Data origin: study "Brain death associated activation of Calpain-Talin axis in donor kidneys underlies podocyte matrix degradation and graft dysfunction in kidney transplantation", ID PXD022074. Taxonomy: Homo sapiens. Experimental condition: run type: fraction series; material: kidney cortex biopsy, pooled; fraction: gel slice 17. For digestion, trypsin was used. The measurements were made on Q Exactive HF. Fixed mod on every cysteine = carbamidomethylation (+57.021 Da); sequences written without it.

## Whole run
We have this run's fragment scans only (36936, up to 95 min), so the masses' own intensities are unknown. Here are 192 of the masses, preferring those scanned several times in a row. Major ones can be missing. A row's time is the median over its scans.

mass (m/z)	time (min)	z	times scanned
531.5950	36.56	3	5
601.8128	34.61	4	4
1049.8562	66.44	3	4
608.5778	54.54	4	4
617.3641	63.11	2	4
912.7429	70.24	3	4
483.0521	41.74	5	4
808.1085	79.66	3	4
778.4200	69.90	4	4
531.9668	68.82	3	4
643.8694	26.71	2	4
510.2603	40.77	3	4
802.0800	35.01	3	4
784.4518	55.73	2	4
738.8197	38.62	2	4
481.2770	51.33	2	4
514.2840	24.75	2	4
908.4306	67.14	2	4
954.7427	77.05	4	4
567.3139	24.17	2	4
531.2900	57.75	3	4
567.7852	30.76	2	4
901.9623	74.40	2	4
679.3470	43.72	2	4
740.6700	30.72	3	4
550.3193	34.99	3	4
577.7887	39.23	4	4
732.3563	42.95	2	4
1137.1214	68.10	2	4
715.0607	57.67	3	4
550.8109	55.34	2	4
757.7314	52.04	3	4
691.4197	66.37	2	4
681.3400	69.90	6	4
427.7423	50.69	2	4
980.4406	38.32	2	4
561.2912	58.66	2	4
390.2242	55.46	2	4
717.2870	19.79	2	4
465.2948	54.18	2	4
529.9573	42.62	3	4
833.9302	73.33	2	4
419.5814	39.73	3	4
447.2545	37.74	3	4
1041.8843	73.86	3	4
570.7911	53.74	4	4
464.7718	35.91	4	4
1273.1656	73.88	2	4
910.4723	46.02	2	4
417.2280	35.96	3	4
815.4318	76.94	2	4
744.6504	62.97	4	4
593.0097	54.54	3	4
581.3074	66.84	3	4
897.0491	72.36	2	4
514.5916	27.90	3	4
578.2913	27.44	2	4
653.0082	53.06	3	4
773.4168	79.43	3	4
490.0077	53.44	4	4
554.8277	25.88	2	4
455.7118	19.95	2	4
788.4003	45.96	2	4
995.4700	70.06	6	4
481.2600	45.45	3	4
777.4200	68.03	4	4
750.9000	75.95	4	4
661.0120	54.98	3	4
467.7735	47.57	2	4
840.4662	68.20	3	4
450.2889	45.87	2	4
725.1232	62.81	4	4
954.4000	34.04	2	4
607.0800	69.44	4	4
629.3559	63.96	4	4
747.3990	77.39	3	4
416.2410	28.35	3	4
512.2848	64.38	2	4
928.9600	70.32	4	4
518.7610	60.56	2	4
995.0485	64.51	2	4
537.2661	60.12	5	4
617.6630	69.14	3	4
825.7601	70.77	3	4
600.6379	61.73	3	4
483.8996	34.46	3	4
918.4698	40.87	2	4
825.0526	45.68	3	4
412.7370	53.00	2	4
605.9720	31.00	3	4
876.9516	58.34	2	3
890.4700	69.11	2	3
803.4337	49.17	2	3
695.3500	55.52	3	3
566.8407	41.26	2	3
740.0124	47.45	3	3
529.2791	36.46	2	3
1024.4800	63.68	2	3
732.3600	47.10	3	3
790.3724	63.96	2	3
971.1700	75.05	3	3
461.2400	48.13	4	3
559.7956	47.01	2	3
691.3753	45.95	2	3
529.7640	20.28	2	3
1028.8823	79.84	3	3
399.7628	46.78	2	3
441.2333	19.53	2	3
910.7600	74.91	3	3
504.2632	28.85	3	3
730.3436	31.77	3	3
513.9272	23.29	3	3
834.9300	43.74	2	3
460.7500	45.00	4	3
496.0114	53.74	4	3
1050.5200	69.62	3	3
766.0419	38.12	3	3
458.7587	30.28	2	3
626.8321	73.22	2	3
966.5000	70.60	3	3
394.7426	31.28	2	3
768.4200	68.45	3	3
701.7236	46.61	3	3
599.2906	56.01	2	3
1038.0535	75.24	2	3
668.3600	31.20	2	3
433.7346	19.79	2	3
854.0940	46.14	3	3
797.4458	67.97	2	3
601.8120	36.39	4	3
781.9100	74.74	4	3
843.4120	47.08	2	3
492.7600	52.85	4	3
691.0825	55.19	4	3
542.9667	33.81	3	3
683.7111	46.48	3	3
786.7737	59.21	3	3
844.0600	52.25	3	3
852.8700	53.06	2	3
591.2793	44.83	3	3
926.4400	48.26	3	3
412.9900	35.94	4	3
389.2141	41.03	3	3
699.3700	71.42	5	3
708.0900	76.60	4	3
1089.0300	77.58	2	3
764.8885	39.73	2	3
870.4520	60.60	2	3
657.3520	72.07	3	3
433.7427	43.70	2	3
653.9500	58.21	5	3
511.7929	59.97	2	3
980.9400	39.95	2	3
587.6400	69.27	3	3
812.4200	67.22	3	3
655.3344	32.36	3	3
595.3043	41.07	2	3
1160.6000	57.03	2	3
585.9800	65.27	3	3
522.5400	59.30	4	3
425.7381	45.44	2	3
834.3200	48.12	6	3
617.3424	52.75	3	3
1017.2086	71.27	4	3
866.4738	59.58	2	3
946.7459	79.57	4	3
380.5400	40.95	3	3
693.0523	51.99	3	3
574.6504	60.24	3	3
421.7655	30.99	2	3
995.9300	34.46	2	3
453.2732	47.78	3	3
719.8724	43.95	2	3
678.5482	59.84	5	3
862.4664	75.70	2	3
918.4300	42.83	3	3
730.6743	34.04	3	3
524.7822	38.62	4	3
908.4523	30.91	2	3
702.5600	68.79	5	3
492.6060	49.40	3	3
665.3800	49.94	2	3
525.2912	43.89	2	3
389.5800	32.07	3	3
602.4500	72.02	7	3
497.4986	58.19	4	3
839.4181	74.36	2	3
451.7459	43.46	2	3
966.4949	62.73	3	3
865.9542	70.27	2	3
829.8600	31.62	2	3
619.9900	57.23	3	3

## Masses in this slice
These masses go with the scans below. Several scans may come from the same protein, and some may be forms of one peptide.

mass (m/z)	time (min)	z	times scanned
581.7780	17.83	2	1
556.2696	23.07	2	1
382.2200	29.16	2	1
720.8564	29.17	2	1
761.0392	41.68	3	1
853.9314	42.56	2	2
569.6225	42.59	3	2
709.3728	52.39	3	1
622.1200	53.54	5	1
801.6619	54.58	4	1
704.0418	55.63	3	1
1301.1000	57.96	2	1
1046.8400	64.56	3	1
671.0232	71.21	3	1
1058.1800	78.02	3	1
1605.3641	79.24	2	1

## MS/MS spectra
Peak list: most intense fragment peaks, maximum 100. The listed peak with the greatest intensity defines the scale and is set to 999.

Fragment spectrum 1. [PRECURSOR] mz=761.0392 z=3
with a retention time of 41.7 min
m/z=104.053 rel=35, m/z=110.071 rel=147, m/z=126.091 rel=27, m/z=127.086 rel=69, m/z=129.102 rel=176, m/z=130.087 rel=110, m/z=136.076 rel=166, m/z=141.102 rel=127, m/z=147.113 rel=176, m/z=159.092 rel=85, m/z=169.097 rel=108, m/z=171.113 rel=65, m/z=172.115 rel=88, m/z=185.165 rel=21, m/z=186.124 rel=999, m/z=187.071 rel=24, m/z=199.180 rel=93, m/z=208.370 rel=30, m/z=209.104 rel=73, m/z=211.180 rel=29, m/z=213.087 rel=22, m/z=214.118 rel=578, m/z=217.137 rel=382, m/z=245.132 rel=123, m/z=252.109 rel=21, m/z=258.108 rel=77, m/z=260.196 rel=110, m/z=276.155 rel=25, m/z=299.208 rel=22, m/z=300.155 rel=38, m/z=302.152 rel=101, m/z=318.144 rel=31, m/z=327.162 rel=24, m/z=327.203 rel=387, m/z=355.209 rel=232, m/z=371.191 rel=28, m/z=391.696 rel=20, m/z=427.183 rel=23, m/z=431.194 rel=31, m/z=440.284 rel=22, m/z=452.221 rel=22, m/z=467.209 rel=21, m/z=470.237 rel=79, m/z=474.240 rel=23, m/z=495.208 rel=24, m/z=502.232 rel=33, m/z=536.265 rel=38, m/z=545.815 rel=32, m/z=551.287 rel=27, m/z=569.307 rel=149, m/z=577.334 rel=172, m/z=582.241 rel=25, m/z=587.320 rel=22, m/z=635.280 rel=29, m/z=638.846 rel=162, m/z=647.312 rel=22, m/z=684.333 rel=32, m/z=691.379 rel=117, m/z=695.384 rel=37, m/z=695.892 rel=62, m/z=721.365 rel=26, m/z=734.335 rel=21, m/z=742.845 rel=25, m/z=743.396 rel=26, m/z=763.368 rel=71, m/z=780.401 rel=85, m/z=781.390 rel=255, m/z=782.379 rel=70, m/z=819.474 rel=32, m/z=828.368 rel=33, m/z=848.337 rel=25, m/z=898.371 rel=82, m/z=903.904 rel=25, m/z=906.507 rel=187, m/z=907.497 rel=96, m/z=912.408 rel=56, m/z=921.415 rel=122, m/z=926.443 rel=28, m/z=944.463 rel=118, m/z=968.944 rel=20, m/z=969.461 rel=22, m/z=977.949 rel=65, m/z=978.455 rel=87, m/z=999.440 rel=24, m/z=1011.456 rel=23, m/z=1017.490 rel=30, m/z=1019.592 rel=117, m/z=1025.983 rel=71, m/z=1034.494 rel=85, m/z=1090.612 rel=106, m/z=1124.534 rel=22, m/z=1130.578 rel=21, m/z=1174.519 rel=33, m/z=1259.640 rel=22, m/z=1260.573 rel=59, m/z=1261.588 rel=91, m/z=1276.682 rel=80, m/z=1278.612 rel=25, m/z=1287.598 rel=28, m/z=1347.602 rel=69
Identified fragments: {"y1": 147.11, "y3": 355.21, "y4": 470.24, "y5": 569.31, "y6": 684.33, "y7": 781.39, "y8": 944.46, "y11": 1260.57, "y12": 1347.60, "y13 2+": 742.85, "y15 2+": 828.37, "y16 2+": 921.42, "y17 2+": 977.95, "y18 2+": 1034.49, "b2": 214.12, "b3": 327.20, "b4": 440.28, "y1-H2O": 129.10, "y1-NH3": 130.09, "y7-H2O": 763.37, "y8-H2O": 926.44, "y13-NH3 2+": 734.34, "y16-H2O 2+": 912.41, "y17-H2O 2+": 968.94, "y17-NH3 2+": 969.46, "y18-NH3 2+": 1025.98, "b7-NH3": 780.40, "a2": 186.12, "a3": 299.21, "internal HA": 209.10, "internal PD": 213.09, "internal NH": 252.11, "internal PDVN[Deamidated]": 427.18, "internal WGNH": 495.21, "internal PDVN[Deamidated]HA": 635.28, "immonium H": 110.07, "immonium Y": 136.08, "immonium W": 159.09, "y17 2+ iso1": 978.46}
Best candidate: NVIIWGNHSSTQYPDVN[Deamidated]HAK
Confidence: 99%
Competing matches: none
From: Malate dehydrogenase, cytoplasmic (MDH1, P40925)

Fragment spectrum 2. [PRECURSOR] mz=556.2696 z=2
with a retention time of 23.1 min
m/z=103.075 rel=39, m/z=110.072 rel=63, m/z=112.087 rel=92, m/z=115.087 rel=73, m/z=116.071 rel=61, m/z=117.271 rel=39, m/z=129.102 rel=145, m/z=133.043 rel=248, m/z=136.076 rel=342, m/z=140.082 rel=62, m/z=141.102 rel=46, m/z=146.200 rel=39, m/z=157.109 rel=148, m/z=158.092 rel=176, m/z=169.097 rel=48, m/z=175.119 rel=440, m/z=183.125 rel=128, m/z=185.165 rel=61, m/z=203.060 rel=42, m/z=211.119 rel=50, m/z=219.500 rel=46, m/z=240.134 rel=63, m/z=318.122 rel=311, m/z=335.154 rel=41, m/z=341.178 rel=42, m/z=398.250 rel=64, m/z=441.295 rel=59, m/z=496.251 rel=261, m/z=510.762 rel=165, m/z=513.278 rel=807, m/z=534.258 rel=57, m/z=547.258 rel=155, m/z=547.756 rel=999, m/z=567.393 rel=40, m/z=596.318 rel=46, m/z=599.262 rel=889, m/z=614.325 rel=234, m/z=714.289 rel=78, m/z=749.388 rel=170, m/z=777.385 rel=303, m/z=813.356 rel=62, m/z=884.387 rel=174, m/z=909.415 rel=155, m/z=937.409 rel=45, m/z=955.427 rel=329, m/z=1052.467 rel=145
Identified fragments: {"y1": 175.12, "y2": 335.15, "y4": 599.26, "y5": 714.29, "y6": 813.36, "y7": 884.39, "y8": 955.43, "b4": 398.25, "b5": 513.28, "b6": 614.33, "b7": 777.39, "b8": 937.41, "y1-H2O": 157.11, "y1-NH3": 158.09, "y2-NH3": 318.12, "b2-NH3": 211.12, "b5-NH3": 496.25, "b6-H2O": 596.32, "prec-H2O 2+": 547.26, "prec-NH3 2+": 547.76, "immonium R-NH3": 112.09, "immonium C(cam)": 133.04, "immonium Y": 136.08}
Best candidate: RAAVDTYCR
Confidence: 99%
Competing matches: none
From: HLA class II histocompatibility antigen, DRB1 beta chain (HLA-DRB1, P01911) (or a close relative)

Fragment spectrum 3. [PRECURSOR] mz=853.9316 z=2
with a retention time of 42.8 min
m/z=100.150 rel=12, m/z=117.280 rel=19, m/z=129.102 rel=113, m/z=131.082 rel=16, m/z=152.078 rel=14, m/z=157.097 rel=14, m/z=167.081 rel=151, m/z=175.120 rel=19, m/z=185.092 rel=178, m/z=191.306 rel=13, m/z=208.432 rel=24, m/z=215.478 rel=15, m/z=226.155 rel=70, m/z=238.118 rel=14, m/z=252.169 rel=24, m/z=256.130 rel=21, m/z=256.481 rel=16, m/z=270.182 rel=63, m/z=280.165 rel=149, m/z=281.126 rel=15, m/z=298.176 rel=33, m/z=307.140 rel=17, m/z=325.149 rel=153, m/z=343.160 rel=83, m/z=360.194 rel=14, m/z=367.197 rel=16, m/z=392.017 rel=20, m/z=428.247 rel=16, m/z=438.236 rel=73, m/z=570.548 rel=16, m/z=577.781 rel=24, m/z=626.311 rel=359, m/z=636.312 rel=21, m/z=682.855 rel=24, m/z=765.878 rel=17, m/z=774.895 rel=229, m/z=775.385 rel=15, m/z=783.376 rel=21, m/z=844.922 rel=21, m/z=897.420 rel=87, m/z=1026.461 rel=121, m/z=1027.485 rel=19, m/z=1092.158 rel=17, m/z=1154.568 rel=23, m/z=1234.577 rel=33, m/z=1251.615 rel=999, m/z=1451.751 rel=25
Identified fragments: {"y1": 175.12, "y5": 636.31, "y6": 783.38, "y7": 897.42, "y8": 1026.46, "y9": 1154.57, "y9 2+": 577.78, "y10": 1251.62, "y10 2+": 626.31, "y11 2+": 682.86, "y12": 1451.75, "y13 2+": 774.90, "b3": 256.13, "b4": 343.16, "y10-NH3": 1234.58, "y13-H2O 2+": 765.88, "b3-H2O": 238.12, "b4-H2O": 325.15, "b5-H2O": 438.24, "a2": 131.08, "prec-H2O 2+": 844.92, "internal PS-CO": 157.10, "internal PS-H2O": 167.08, "internal PS": 185.09, "internal PK": 226.16, "internal PSI-H2O": 280.17, "internal PSI": 298.18}
Best candidate: SAPSIPKENFSCLTR
Confidence: 99%
Competing matches: none
From: Malate dehydrogenase, cytoplasmic (MDH1, P40925)

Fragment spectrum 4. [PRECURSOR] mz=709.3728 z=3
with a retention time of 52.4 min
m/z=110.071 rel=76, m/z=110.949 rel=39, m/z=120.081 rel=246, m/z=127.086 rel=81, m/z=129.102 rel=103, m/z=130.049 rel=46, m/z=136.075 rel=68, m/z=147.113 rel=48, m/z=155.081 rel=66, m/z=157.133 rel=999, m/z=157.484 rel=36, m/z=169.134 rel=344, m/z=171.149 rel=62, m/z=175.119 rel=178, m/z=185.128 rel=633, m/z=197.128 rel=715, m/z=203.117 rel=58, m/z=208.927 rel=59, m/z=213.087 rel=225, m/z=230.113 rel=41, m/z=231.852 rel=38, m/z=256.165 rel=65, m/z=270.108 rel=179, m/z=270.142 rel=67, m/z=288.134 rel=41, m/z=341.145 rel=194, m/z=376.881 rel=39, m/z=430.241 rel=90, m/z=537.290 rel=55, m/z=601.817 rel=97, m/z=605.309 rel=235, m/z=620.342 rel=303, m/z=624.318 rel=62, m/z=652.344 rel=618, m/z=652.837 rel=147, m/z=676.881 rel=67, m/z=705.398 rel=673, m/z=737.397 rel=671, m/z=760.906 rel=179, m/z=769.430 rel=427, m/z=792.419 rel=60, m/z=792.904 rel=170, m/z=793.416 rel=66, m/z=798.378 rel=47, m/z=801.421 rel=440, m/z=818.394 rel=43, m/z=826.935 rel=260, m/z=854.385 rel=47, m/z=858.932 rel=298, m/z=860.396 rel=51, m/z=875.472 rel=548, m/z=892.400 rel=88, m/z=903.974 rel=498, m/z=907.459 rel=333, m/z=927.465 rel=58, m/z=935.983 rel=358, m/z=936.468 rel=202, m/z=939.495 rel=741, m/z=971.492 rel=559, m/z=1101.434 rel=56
Identified fragments: {"y1": 175.12, "y4": 430.24, "y9 2+": 537.29, "y10 2+": 601.82, "y11 2+": 652.34, "y13 2+": 737.40, "y14 2+": 801.42, "y15 2+": 858.93, "y16 2+": 907.46, "y17 2+": 935.98, "y17 3+": 624.32, "y18 2+": 971.49, "b2": 185.13, "b3": 256.17, "y11-CH4SO 2+": 620.34, "y13-CH4SO 2+": 705.40, "y14-CH4SO 2+": 769.43, "y14-H2O 2+": 792.42, "y14-NH3 2+": 792.90, "y15-CH4SO 2+": 826.94, "y17-CH4SO 2+": 903.97, "y17-NH3 2+": 927.47, "y18-CH4SO 2+": 939.50, "a2": 157.13, "internal GP-CO": 127.09, "internal GP": 155.08, "internal PD": 213.09, "internal GPD": 270.11, "internal PDQ": 341.15}
Best candidate: ALAGPDQGITEILM[Oxidation]NRPSAR
Confidence: 99%
Competing matches: none
From: Enoyl-CoA hydratase domain-containing protein 2, mitochondrial (ECHDC2, Q86YB7)

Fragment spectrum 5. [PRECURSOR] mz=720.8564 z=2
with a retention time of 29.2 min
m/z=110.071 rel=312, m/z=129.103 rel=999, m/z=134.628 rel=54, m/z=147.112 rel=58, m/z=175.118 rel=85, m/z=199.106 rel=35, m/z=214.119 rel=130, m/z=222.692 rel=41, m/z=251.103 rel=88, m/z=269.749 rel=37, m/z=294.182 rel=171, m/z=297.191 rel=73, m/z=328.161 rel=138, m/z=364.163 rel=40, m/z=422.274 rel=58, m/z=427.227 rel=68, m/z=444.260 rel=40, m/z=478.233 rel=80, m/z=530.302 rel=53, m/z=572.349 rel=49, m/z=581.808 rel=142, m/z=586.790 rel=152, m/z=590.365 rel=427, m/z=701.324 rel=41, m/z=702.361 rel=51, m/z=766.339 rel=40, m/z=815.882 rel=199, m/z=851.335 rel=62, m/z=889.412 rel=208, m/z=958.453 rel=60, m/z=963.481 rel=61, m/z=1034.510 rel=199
Identified fragments: {"y1": 147.11, "y2": 294.18, "y3": 422.27, "y5": 590.37, "y8": 963.48, "y9": 1034.51, "y10 2+": 581.81, "b4": 478.23, "b7": 851.34, "y1-H2O": 129.10, "a2": 251.10, "internal PAK": 297.19, "internal PAKF": 444.26}
Best candidate: DYKAEEDPAKFK
Confidence: 99%
Competing matches: none
From: Phosphatidylinositol transfer protein alpha isoform (PITPNA, Q00169)

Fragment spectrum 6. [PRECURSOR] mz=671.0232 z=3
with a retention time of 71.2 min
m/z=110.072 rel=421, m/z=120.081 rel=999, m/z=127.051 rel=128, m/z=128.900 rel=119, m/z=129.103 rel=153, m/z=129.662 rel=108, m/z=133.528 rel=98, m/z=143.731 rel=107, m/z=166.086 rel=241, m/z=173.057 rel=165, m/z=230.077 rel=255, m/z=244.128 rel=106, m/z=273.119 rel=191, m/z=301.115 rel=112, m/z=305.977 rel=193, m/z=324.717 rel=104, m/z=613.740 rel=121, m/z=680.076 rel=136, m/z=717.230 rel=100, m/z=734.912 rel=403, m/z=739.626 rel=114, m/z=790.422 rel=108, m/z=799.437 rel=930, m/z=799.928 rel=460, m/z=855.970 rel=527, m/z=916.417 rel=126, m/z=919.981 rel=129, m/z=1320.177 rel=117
Identified fragments: {"y13 2+": 734.91, "y14 2+": 799.44, "y15 2+": 855.97, "b2": 173.06, "b3": 230.08, "b4": 301.12, "y1-H2O": 129.10, "y14-H2O 2+": 790.42, "a4": 273.12, "immonium H": 110.07}
Best candidate: N[Deamidated]GGALEELIRELTASHATK
Confidence: 90%
Competing matches: none
From: Dehydrogenase/reductase SDR family member 7B (DHRS7B, Q6IAN0)

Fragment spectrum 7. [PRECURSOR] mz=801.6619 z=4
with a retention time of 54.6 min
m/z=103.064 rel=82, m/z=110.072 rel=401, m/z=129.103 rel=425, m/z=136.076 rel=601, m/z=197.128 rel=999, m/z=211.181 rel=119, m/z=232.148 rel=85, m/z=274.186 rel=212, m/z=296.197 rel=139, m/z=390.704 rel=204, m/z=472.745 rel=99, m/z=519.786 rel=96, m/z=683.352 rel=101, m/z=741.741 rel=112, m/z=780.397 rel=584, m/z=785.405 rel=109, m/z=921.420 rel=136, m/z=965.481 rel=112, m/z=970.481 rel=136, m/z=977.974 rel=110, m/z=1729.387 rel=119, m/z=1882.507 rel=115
Identified fragments: {"y6": 683.35, "y7": 780.40, "y7 2+": 390.70, "b2": 197.13, "b3": 296.20, "b10 2+": 519.79, "y1-H2O": 129.10, "immonium H": 110.07, "immonium Y": 136.08}
Best candidate: [Delta:H(2)C(2)]-LGVTANDVKNVIIWGNHSSTQYPDVNHAK
Confidence: 35%
Competing matches: none
From: Malate dehydrogenase, cytoplasmic (MDH1, P40925), if the peptide is right

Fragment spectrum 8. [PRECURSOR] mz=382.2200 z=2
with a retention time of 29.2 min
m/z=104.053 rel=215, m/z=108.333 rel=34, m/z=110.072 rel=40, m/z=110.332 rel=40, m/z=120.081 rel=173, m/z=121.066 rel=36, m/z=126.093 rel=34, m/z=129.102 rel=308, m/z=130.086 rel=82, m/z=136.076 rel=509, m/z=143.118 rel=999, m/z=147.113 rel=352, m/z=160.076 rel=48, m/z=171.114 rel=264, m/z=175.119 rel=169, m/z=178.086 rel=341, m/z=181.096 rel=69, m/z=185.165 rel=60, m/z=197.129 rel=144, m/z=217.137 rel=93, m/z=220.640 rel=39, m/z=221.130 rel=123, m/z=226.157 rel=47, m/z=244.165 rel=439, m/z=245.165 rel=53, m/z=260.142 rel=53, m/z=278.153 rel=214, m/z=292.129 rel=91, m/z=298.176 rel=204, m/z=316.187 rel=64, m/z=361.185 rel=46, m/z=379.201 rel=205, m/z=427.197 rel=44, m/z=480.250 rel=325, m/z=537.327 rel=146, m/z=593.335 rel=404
Identified fragments: {"y1": 147.11, "y2": 278.15, "y3": 379.20, "y4": 480.25, "y5": 593.34, "b2": 171.11, "y1-H2O": 129.10, "y1-NH3": 130.09, "y2-H2O": 260.14, "a2": 143.12, "internal ITT-H2O": 298.18, "internal ITT": 316.19, "immonium M": 104.05}
Best candidate: AVITTMK
Confidence: 90%
Competing matches: none
From: 3-ketodihydrosphingosine reductase (KDSR, Q06136)

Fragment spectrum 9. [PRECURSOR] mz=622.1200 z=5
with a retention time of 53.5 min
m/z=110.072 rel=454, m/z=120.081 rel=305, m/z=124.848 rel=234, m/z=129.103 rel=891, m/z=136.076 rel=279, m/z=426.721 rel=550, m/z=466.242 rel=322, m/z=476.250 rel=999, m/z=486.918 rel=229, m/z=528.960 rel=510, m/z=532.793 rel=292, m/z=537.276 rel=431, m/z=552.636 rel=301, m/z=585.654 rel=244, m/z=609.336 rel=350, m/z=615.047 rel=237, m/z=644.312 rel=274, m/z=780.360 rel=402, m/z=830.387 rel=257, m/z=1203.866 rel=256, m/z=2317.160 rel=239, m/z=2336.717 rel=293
Identified fragments: {"y3": 466.24, "y4": 537.28, "y7": 780.36, "b8 2+": 426.72, "b9 2+": 476.25, "b10 2+": 532.79, "b15 3+": 528.96, "b16 3+": 552.64, "b17 3+": 585.65, "b18 3+": 609.34, "immonium H": 110.07, "immonium Y": 136.08}
Best candidate: RLSGTEAHVLGLVNHAVAQNEEGDAAYQR isolated at M+1
Confidence: 75%
Competing matches: RLSGTEAHVLGLVN[Deamidated]HAVAQNEEGDAAYQR (prob. 5%); RLSGTEAHVLGLVNHAVAQN[Deamidated]EEGDAAYQR (prob. 5%)
Either deamidation, or the instrument picked a heavier isotope.
From: Enoyl-CoA hydratase domain-containing protein 2, mitochondrial (ECHDC2, Q86YB7)

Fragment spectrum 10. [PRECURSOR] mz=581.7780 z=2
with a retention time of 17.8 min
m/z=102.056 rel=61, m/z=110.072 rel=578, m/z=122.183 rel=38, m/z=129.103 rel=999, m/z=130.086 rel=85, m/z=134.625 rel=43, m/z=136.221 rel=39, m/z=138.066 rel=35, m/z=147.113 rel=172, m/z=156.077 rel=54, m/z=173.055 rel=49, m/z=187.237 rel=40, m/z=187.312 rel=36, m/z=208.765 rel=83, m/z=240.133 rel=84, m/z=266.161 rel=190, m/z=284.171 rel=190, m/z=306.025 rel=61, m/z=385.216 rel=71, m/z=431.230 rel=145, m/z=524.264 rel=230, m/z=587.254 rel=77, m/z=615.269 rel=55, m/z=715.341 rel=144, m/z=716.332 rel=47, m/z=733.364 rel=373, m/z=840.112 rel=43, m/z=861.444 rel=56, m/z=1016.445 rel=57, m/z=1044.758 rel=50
Identified fragments: {"y1": 147.11, "y2": 284.17, "y3": 385.22, "y6": 733.36, "y7": 861.44, "y7 2+": 431.23, "y9 2+": 524.26, "b2": 173.06, "b6": 615.27, "b9": 1016.45, "y1-H2O": 129.10, "y1-NH3": 130.09, "y2-H2O": 266.16, "y6-H2O": 715.34, "y6-NH3": 716.33, "immonium E": 102.06, "immonium H": 110.07}
Best candidate: DGEKGQYTHK
Confidence: 99%
Competing matches: none
From: Phosphatidylinositol transfer protein alpha isoform (PITPNA, Q00169) (or a close relative)

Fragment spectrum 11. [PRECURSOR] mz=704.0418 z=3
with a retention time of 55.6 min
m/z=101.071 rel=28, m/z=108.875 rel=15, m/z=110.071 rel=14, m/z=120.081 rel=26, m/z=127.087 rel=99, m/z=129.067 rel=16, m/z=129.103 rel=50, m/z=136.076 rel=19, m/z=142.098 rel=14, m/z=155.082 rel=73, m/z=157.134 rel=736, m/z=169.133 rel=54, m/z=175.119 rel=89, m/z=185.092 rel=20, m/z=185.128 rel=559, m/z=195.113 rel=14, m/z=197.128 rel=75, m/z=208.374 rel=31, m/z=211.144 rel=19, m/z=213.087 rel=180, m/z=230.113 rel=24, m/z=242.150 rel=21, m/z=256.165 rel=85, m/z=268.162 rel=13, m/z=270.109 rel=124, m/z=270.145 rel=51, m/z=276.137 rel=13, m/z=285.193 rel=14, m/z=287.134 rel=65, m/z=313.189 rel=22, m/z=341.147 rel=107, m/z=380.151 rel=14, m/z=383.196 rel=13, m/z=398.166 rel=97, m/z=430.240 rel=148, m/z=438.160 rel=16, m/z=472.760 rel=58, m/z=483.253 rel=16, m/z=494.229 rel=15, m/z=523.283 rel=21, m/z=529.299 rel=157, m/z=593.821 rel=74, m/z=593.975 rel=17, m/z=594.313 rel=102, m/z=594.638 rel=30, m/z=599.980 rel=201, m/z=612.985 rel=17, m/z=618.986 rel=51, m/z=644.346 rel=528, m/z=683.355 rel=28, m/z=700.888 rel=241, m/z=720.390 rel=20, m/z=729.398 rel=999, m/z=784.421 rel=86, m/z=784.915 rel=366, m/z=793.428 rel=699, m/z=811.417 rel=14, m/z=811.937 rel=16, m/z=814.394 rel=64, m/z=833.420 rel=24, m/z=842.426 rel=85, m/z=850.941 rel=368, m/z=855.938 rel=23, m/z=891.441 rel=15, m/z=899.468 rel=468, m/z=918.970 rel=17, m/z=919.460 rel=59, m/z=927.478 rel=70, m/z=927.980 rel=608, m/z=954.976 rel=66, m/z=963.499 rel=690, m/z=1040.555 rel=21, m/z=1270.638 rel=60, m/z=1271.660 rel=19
Against scan 4, this peptide measures about 15.99 Da lighter. The peaks in common include scan 4's b2, b3, y1 and y4. Moved by the same mass, divided by the ion's charge: that scan's y9 2+ to 529.30, y10 2+ to 593.82, y11 2+ to 644.35, y13 2+ to 729.40, y14 2+ to 793.43.
Identified fragments: {"y1": 175.12, "y4": 430.24, "y8 2+": 472.76, "y9 2+": 529.30, "y10 2+": 593.82, "y11 2+": 644.35, "y12 2+": 700.89, "y13 2+": 729.40, "y14 2+": 793.43, "y15 2+": 850.94, "y16 2+": 899.47, "y17 2+": 927.98, "y17 3+": 618.99, "y18 2+": 963.50, "b2": 185.13, "b3": 256.17, "b4": 313.19, "y6-NH3": 683.36, "y7-NH3": 814.39, "y8-NH3": 927.48, "y13-H2O 2+": 720.39, "y14-H2O 2+": 784.42, "y14-NH3 2+": 784.92, "y15-NH3 2+": 842.43, "y17-H2O 2+": 918.97, "y17-NH3 2+": 919.46, "y18-NH3 2+": 954.98, "a2": 157.13, "a4": 285.19, "internal GP-CO": 127.09, "internal AG": 129.07, "internal GP": 155.08, "internal PS": 185.09, "internal PD": 213.09, "internal LAG": 242.15, "internal GPD": 270.11, "internal PDQ": 341.15, "internal GPDQ": 398.17, "immonium Q": 101.07}
Best candidate: ALAGPDQGITEILMNRPSAR
Confidence: 99%
Competing matches: none
From: Enoyl-CoA hydratase domain-containing protein 2, mitochondrial (ECHDC2, Q86YB7)

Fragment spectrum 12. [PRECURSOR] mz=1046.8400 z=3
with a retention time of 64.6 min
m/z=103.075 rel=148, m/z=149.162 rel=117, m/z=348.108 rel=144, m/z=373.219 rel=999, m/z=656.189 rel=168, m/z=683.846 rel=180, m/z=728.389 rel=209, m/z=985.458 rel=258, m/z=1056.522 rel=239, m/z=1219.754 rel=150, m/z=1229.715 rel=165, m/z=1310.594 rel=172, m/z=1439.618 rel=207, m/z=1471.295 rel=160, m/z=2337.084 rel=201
Identified fragments: {"y3": 373.22, "y11": 1310.59, "y12": 1439.62, "y18 2+": 985.46, "b10": 1056.52, "b14-H2O 2+": 683.85}
Best candidate: VAIDRGTEVDIASGMAIEGMCYAQNIPTR
Confidence: 60%
Competing matches: none
From: Enoyl-CoA hydratase domain-containing protein 2, mitochondrial (ECHDC2, Q86YB7), if the peptide is right

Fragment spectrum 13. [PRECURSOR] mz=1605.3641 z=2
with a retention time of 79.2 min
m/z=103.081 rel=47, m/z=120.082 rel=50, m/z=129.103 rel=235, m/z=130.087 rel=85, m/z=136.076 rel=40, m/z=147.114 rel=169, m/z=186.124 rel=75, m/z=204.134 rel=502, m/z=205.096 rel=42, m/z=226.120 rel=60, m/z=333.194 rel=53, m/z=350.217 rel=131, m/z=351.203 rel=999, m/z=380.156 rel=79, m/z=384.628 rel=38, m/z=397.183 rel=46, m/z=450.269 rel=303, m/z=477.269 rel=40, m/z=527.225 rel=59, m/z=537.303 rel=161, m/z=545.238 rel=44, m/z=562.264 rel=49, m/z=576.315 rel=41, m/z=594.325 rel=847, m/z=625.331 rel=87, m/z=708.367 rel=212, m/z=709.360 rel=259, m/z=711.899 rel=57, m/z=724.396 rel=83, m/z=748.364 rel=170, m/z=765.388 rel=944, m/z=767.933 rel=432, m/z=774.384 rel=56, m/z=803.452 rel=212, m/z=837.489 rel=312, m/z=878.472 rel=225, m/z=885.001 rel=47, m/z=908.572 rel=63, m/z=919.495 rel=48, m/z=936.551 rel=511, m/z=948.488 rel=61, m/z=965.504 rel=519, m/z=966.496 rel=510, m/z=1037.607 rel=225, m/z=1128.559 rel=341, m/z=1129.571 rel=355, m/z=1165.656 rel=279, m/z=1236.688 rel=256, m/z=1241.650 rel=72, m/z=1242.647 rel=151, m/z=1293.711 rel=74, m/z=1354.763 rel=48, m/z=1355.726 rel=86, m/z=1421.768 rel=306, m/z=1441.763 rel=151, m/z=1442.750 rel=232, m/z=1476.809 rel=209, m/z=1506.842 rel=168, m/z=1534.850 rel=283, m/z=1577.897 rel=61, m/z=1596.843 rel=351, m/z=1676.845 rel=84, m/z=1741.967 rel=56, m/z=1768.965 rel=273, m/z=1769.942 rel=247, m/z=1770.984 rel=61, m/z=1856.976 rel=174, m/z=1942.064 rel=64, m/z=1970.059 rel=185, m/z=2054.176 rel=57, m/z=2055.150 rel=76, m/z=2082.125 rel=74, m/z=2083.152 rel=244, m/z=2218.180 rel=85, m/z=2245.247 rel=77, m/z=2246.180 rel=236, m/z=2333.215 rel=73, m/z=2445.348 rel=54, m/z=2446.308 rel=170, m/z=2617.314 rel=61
Identified fragments: {"y1": 147.11, "y2": 204.13, "y3": 351.20, "y4": 450.27, "y5": 537.30, "y6": 594.33, "y7": 708.37, "y8": 765.39, "y9": 878.47, "y10": 965.50, "y11": 1128.56, "y12": 1241.65, "y14": 1441.76, "b5": 625.33, "b6": 724.40, "b7": 837.49, "b8": 936.55, "b9": 1037.61, "b11": 1165.66, "b12": 1236.69, "b13": 1293.71, "b14": 1421.77, "b15": 1534.85, "b15 2+": 767.93, "b16 2+": 803.45, "b17": 1768.97, "b20": 2082.13, "b21": 2245.25, "b23": 2445.35, "y1-H2O": 129.10, "y1-NH3": 130.09, "y2-H2O": 186.12, "y3-H2O": 333.19, "y6-H2O": 576.32, "y8-NH3": 748.36, "y10-NH3": 948.49, "b18-H2O 2+": 919.50, "a20": 2054.18, "prec-NH3 2+": 1596.84, "internal FG": 205.10, "internal YSLL": 477.27, "immonium F": 120.08, "immonium Y": 136.08, "y11 iso1": 1129.57}
Best candidate: [Acetyl]-SEPIRVLVTGAAGQIAYSLLYSIGNGSVFGK
Confidence: 99%
Competing matches: none
From: Malate dehydrogenase, cytoplasmic (MDH1, P40925)

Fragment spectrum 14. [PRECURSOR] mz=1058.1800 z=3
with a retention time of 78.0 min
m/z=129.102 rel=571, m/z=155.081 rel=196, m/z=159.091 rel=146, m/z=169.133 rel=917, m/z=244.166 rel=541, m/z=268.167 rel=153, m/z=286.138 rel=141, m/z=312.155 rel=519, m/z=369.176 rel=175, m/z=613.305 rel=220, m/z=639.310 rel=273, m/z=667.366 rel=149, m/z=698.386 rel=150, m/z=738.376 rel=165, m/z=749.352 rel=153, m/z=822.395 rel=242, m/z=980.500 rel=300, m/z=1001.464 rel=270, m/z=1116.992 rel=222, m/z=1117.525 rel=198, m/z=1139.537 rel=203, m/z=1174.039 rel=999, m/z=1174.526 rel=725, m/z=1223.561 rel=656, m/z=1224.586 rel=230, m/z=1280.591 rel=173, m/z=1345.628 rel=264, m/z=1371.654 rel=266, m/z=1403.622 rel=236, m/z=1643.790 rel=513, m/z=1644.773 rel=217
Identified fragments: {"y5": 639.31, "y6": 738.38, "y8": 980.50, "y10": 1224.59, "y11": 1371.65, "y14": 1643.79, "y14 2+": 822.40, "y18 2+": 1001.46, "y21 2+": 1174.04, "y22 2+": 1223.56, "y24 2+": 1345.63, "b3": 268.17, "b6": 613.31, "internal GP": 155.08, "internal PVD": 312.16, "internal GPVD": 369.18}
Best candidate: LGPVDMLVNCAGMAVSGKFEDLEVSTFER isolated at M+1
Confidence: 90%
Competing matches: none
From: 3-ketodihydrosphingosine reductase (KDSR, Q06136)

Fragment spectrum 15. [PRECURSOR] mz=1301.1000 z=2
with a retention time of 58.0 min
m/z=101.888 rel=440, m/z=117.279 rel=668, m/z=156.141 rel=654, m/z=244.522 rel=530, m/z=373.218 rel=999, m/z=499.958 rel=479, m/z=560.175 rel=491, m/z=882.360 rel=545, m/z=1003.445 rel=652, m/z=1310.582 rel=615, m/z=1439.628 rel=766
Identified fragments: {"y3": 373.22, "y11": 1310.58, "y12": 1439.63}
Best candidate: GTEVDIASGM[Oxidation]AIEGMCYAQNIPTR isolated at M+1
Confidence: 60%
Competing matches: none
From: Enoyl-CoA hydratase domain-containing protein 2, mitochondrial (ECHDC2, Q86YB7), if the peptide is right

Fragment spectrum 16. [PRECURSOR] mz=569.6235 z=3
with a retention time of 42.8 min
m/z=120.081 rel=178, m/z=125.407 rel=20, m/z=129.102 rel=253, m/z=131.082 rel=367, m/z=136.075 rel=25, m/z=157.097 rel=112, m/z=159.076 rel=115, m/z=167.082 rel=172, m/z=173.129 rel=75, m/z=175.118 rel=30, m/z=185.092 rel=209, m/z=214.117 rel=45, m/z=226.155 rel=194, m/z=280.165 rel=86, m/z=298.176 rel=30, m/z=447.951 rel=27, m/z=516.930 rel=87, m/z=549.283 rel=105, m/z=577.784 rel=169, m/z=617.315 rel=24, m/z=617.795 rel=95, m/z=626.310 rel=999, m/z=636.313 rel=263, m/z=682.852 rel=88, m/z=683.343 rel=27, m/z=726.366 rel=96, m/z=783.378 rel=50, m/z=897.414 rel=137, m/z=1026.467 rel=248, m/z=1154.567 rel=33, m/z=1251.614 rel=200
Same neutral mass as scan 3, in a different charge state and at about the same time. Shared peaks include that scan's y5, y6, y8, y9, y9 2+, y10, y10 2+ and y11 2+.
Identified fragments: {"y1": 175.12, "y4": 549.28, "y5": 636.31, "y6": 783.38, "y8": 1026.47, "y9": 1154.57, "y9 2+": 577.78, "y10": 1251.61, "y10 2+": 626.31, "y11 2+": 682.85, "y12 2+": 726.37, "y13 3+": 516.93, "b2": 159.08, "y10-NH3 2+": 617.80, "a2": 131.08, "internal PS-CO": 157.10, "internal PS-H2O": 167.08, "internal PS": 185.09, "internal PK": 226.16, "internal PSI-H2O": 280.17, "internal PSI": 298.18, "immonium F": 120.08}
Best candidate: SAPSIPKENFSCLTR
Confidence: 99%
Competing matches: none
From: Malate dehydrogenase, cytoplasmic (MDH1, P40925)

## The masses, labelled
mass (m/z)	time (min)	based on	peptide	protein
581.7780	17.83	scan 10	DGEKGQYTHK	PITPNA (or a close relative)
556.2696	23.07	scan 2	RAAVDTYCR	HLA-DRB1 (or a close relative)
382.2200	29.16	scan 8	AVITTMK	KDSR
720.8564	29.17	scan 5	DYKAEEDPAKFK	PITPNA
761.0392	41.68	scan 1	NVIIWGNHSSTQYPDVN[Deamidated]HAK	MDH1
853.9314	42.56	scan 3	SAPSIPKENFSCLTR	MDH1
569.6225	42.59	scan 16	SAPSIPKENFSCLTR	MDH1
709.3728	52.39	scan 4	ALAGPDQGITEILM[Oxidation]NRPSAR	ECHDC2
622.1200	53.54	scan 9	RLSGTEAHVLGLVNHAVAQNEEGDAAYQR isolated at M+1 (uncertain)	ECHDC2
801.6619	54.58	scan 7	[Delta:H(2)C(2)]-LGVTANDVKNVIIWGNHSSTQYPDVNHAK (only a guess)	MDH1, if the peptide is right
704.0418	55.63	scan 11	ALAGPDQGITEILMNRPSAR	ECHDC2
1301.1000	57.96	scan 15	GTEVDIASGM[Oxidation]AIEGMCYAQNIPTR isolated at M+1 (uncertain)	ECHDC2, if the peptide is right
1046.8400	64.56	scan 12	VAIDRGTEVDIASGMAIEGMCYAQNIPTR (uncertain)	ECHDC2, if the peptide is right
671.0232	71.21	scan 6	N[Deamidated]GGALEELIRELTASHATK	DHRS7B
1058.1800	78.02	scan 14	LGPVDMLVNCAGMAVSGKFEDLEVSTFER isolated at M+1	KDSR
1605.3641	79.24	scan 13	[Acetyl]-SEPIRVLVTGAAGQIAYSLLYSIGNGSVFGK	MDH1

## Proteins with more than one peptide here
- Scans 1, 3, 13 and 16: 3 peptides of Malate dehydrogenase, cytoplasmic (MDH1, P40925). These scans cover residues 2-32, 143-157 and 180-199 of its 334 residues. Scan 7 may belong here too.
- Scans 4, 9 and 11: 2 peptides of Enoyl-CoA hydratase domain-containing protein 2, mitochondrial (ECHDC2, Q86YB7). These scans cover residues 34-53 and 195-223 of its 292 residues. Scans 12 and 15 may belong here too.
- Scans 5 and 10: 2 peptides of Phosphatidylinositol transfer protein alpha isoform (PITPNA, Q00169). These scans cover residues 51-60 and 153-164 of its 270 residues. 1 of the peptides could also come from a close relative.
- Scans 8 and 14: 2 peptides of 3-ketodihydrosphingosine reductase (KDSR, Q06136). These scans cover residues 112-140 and 155-161 of its 332 residues.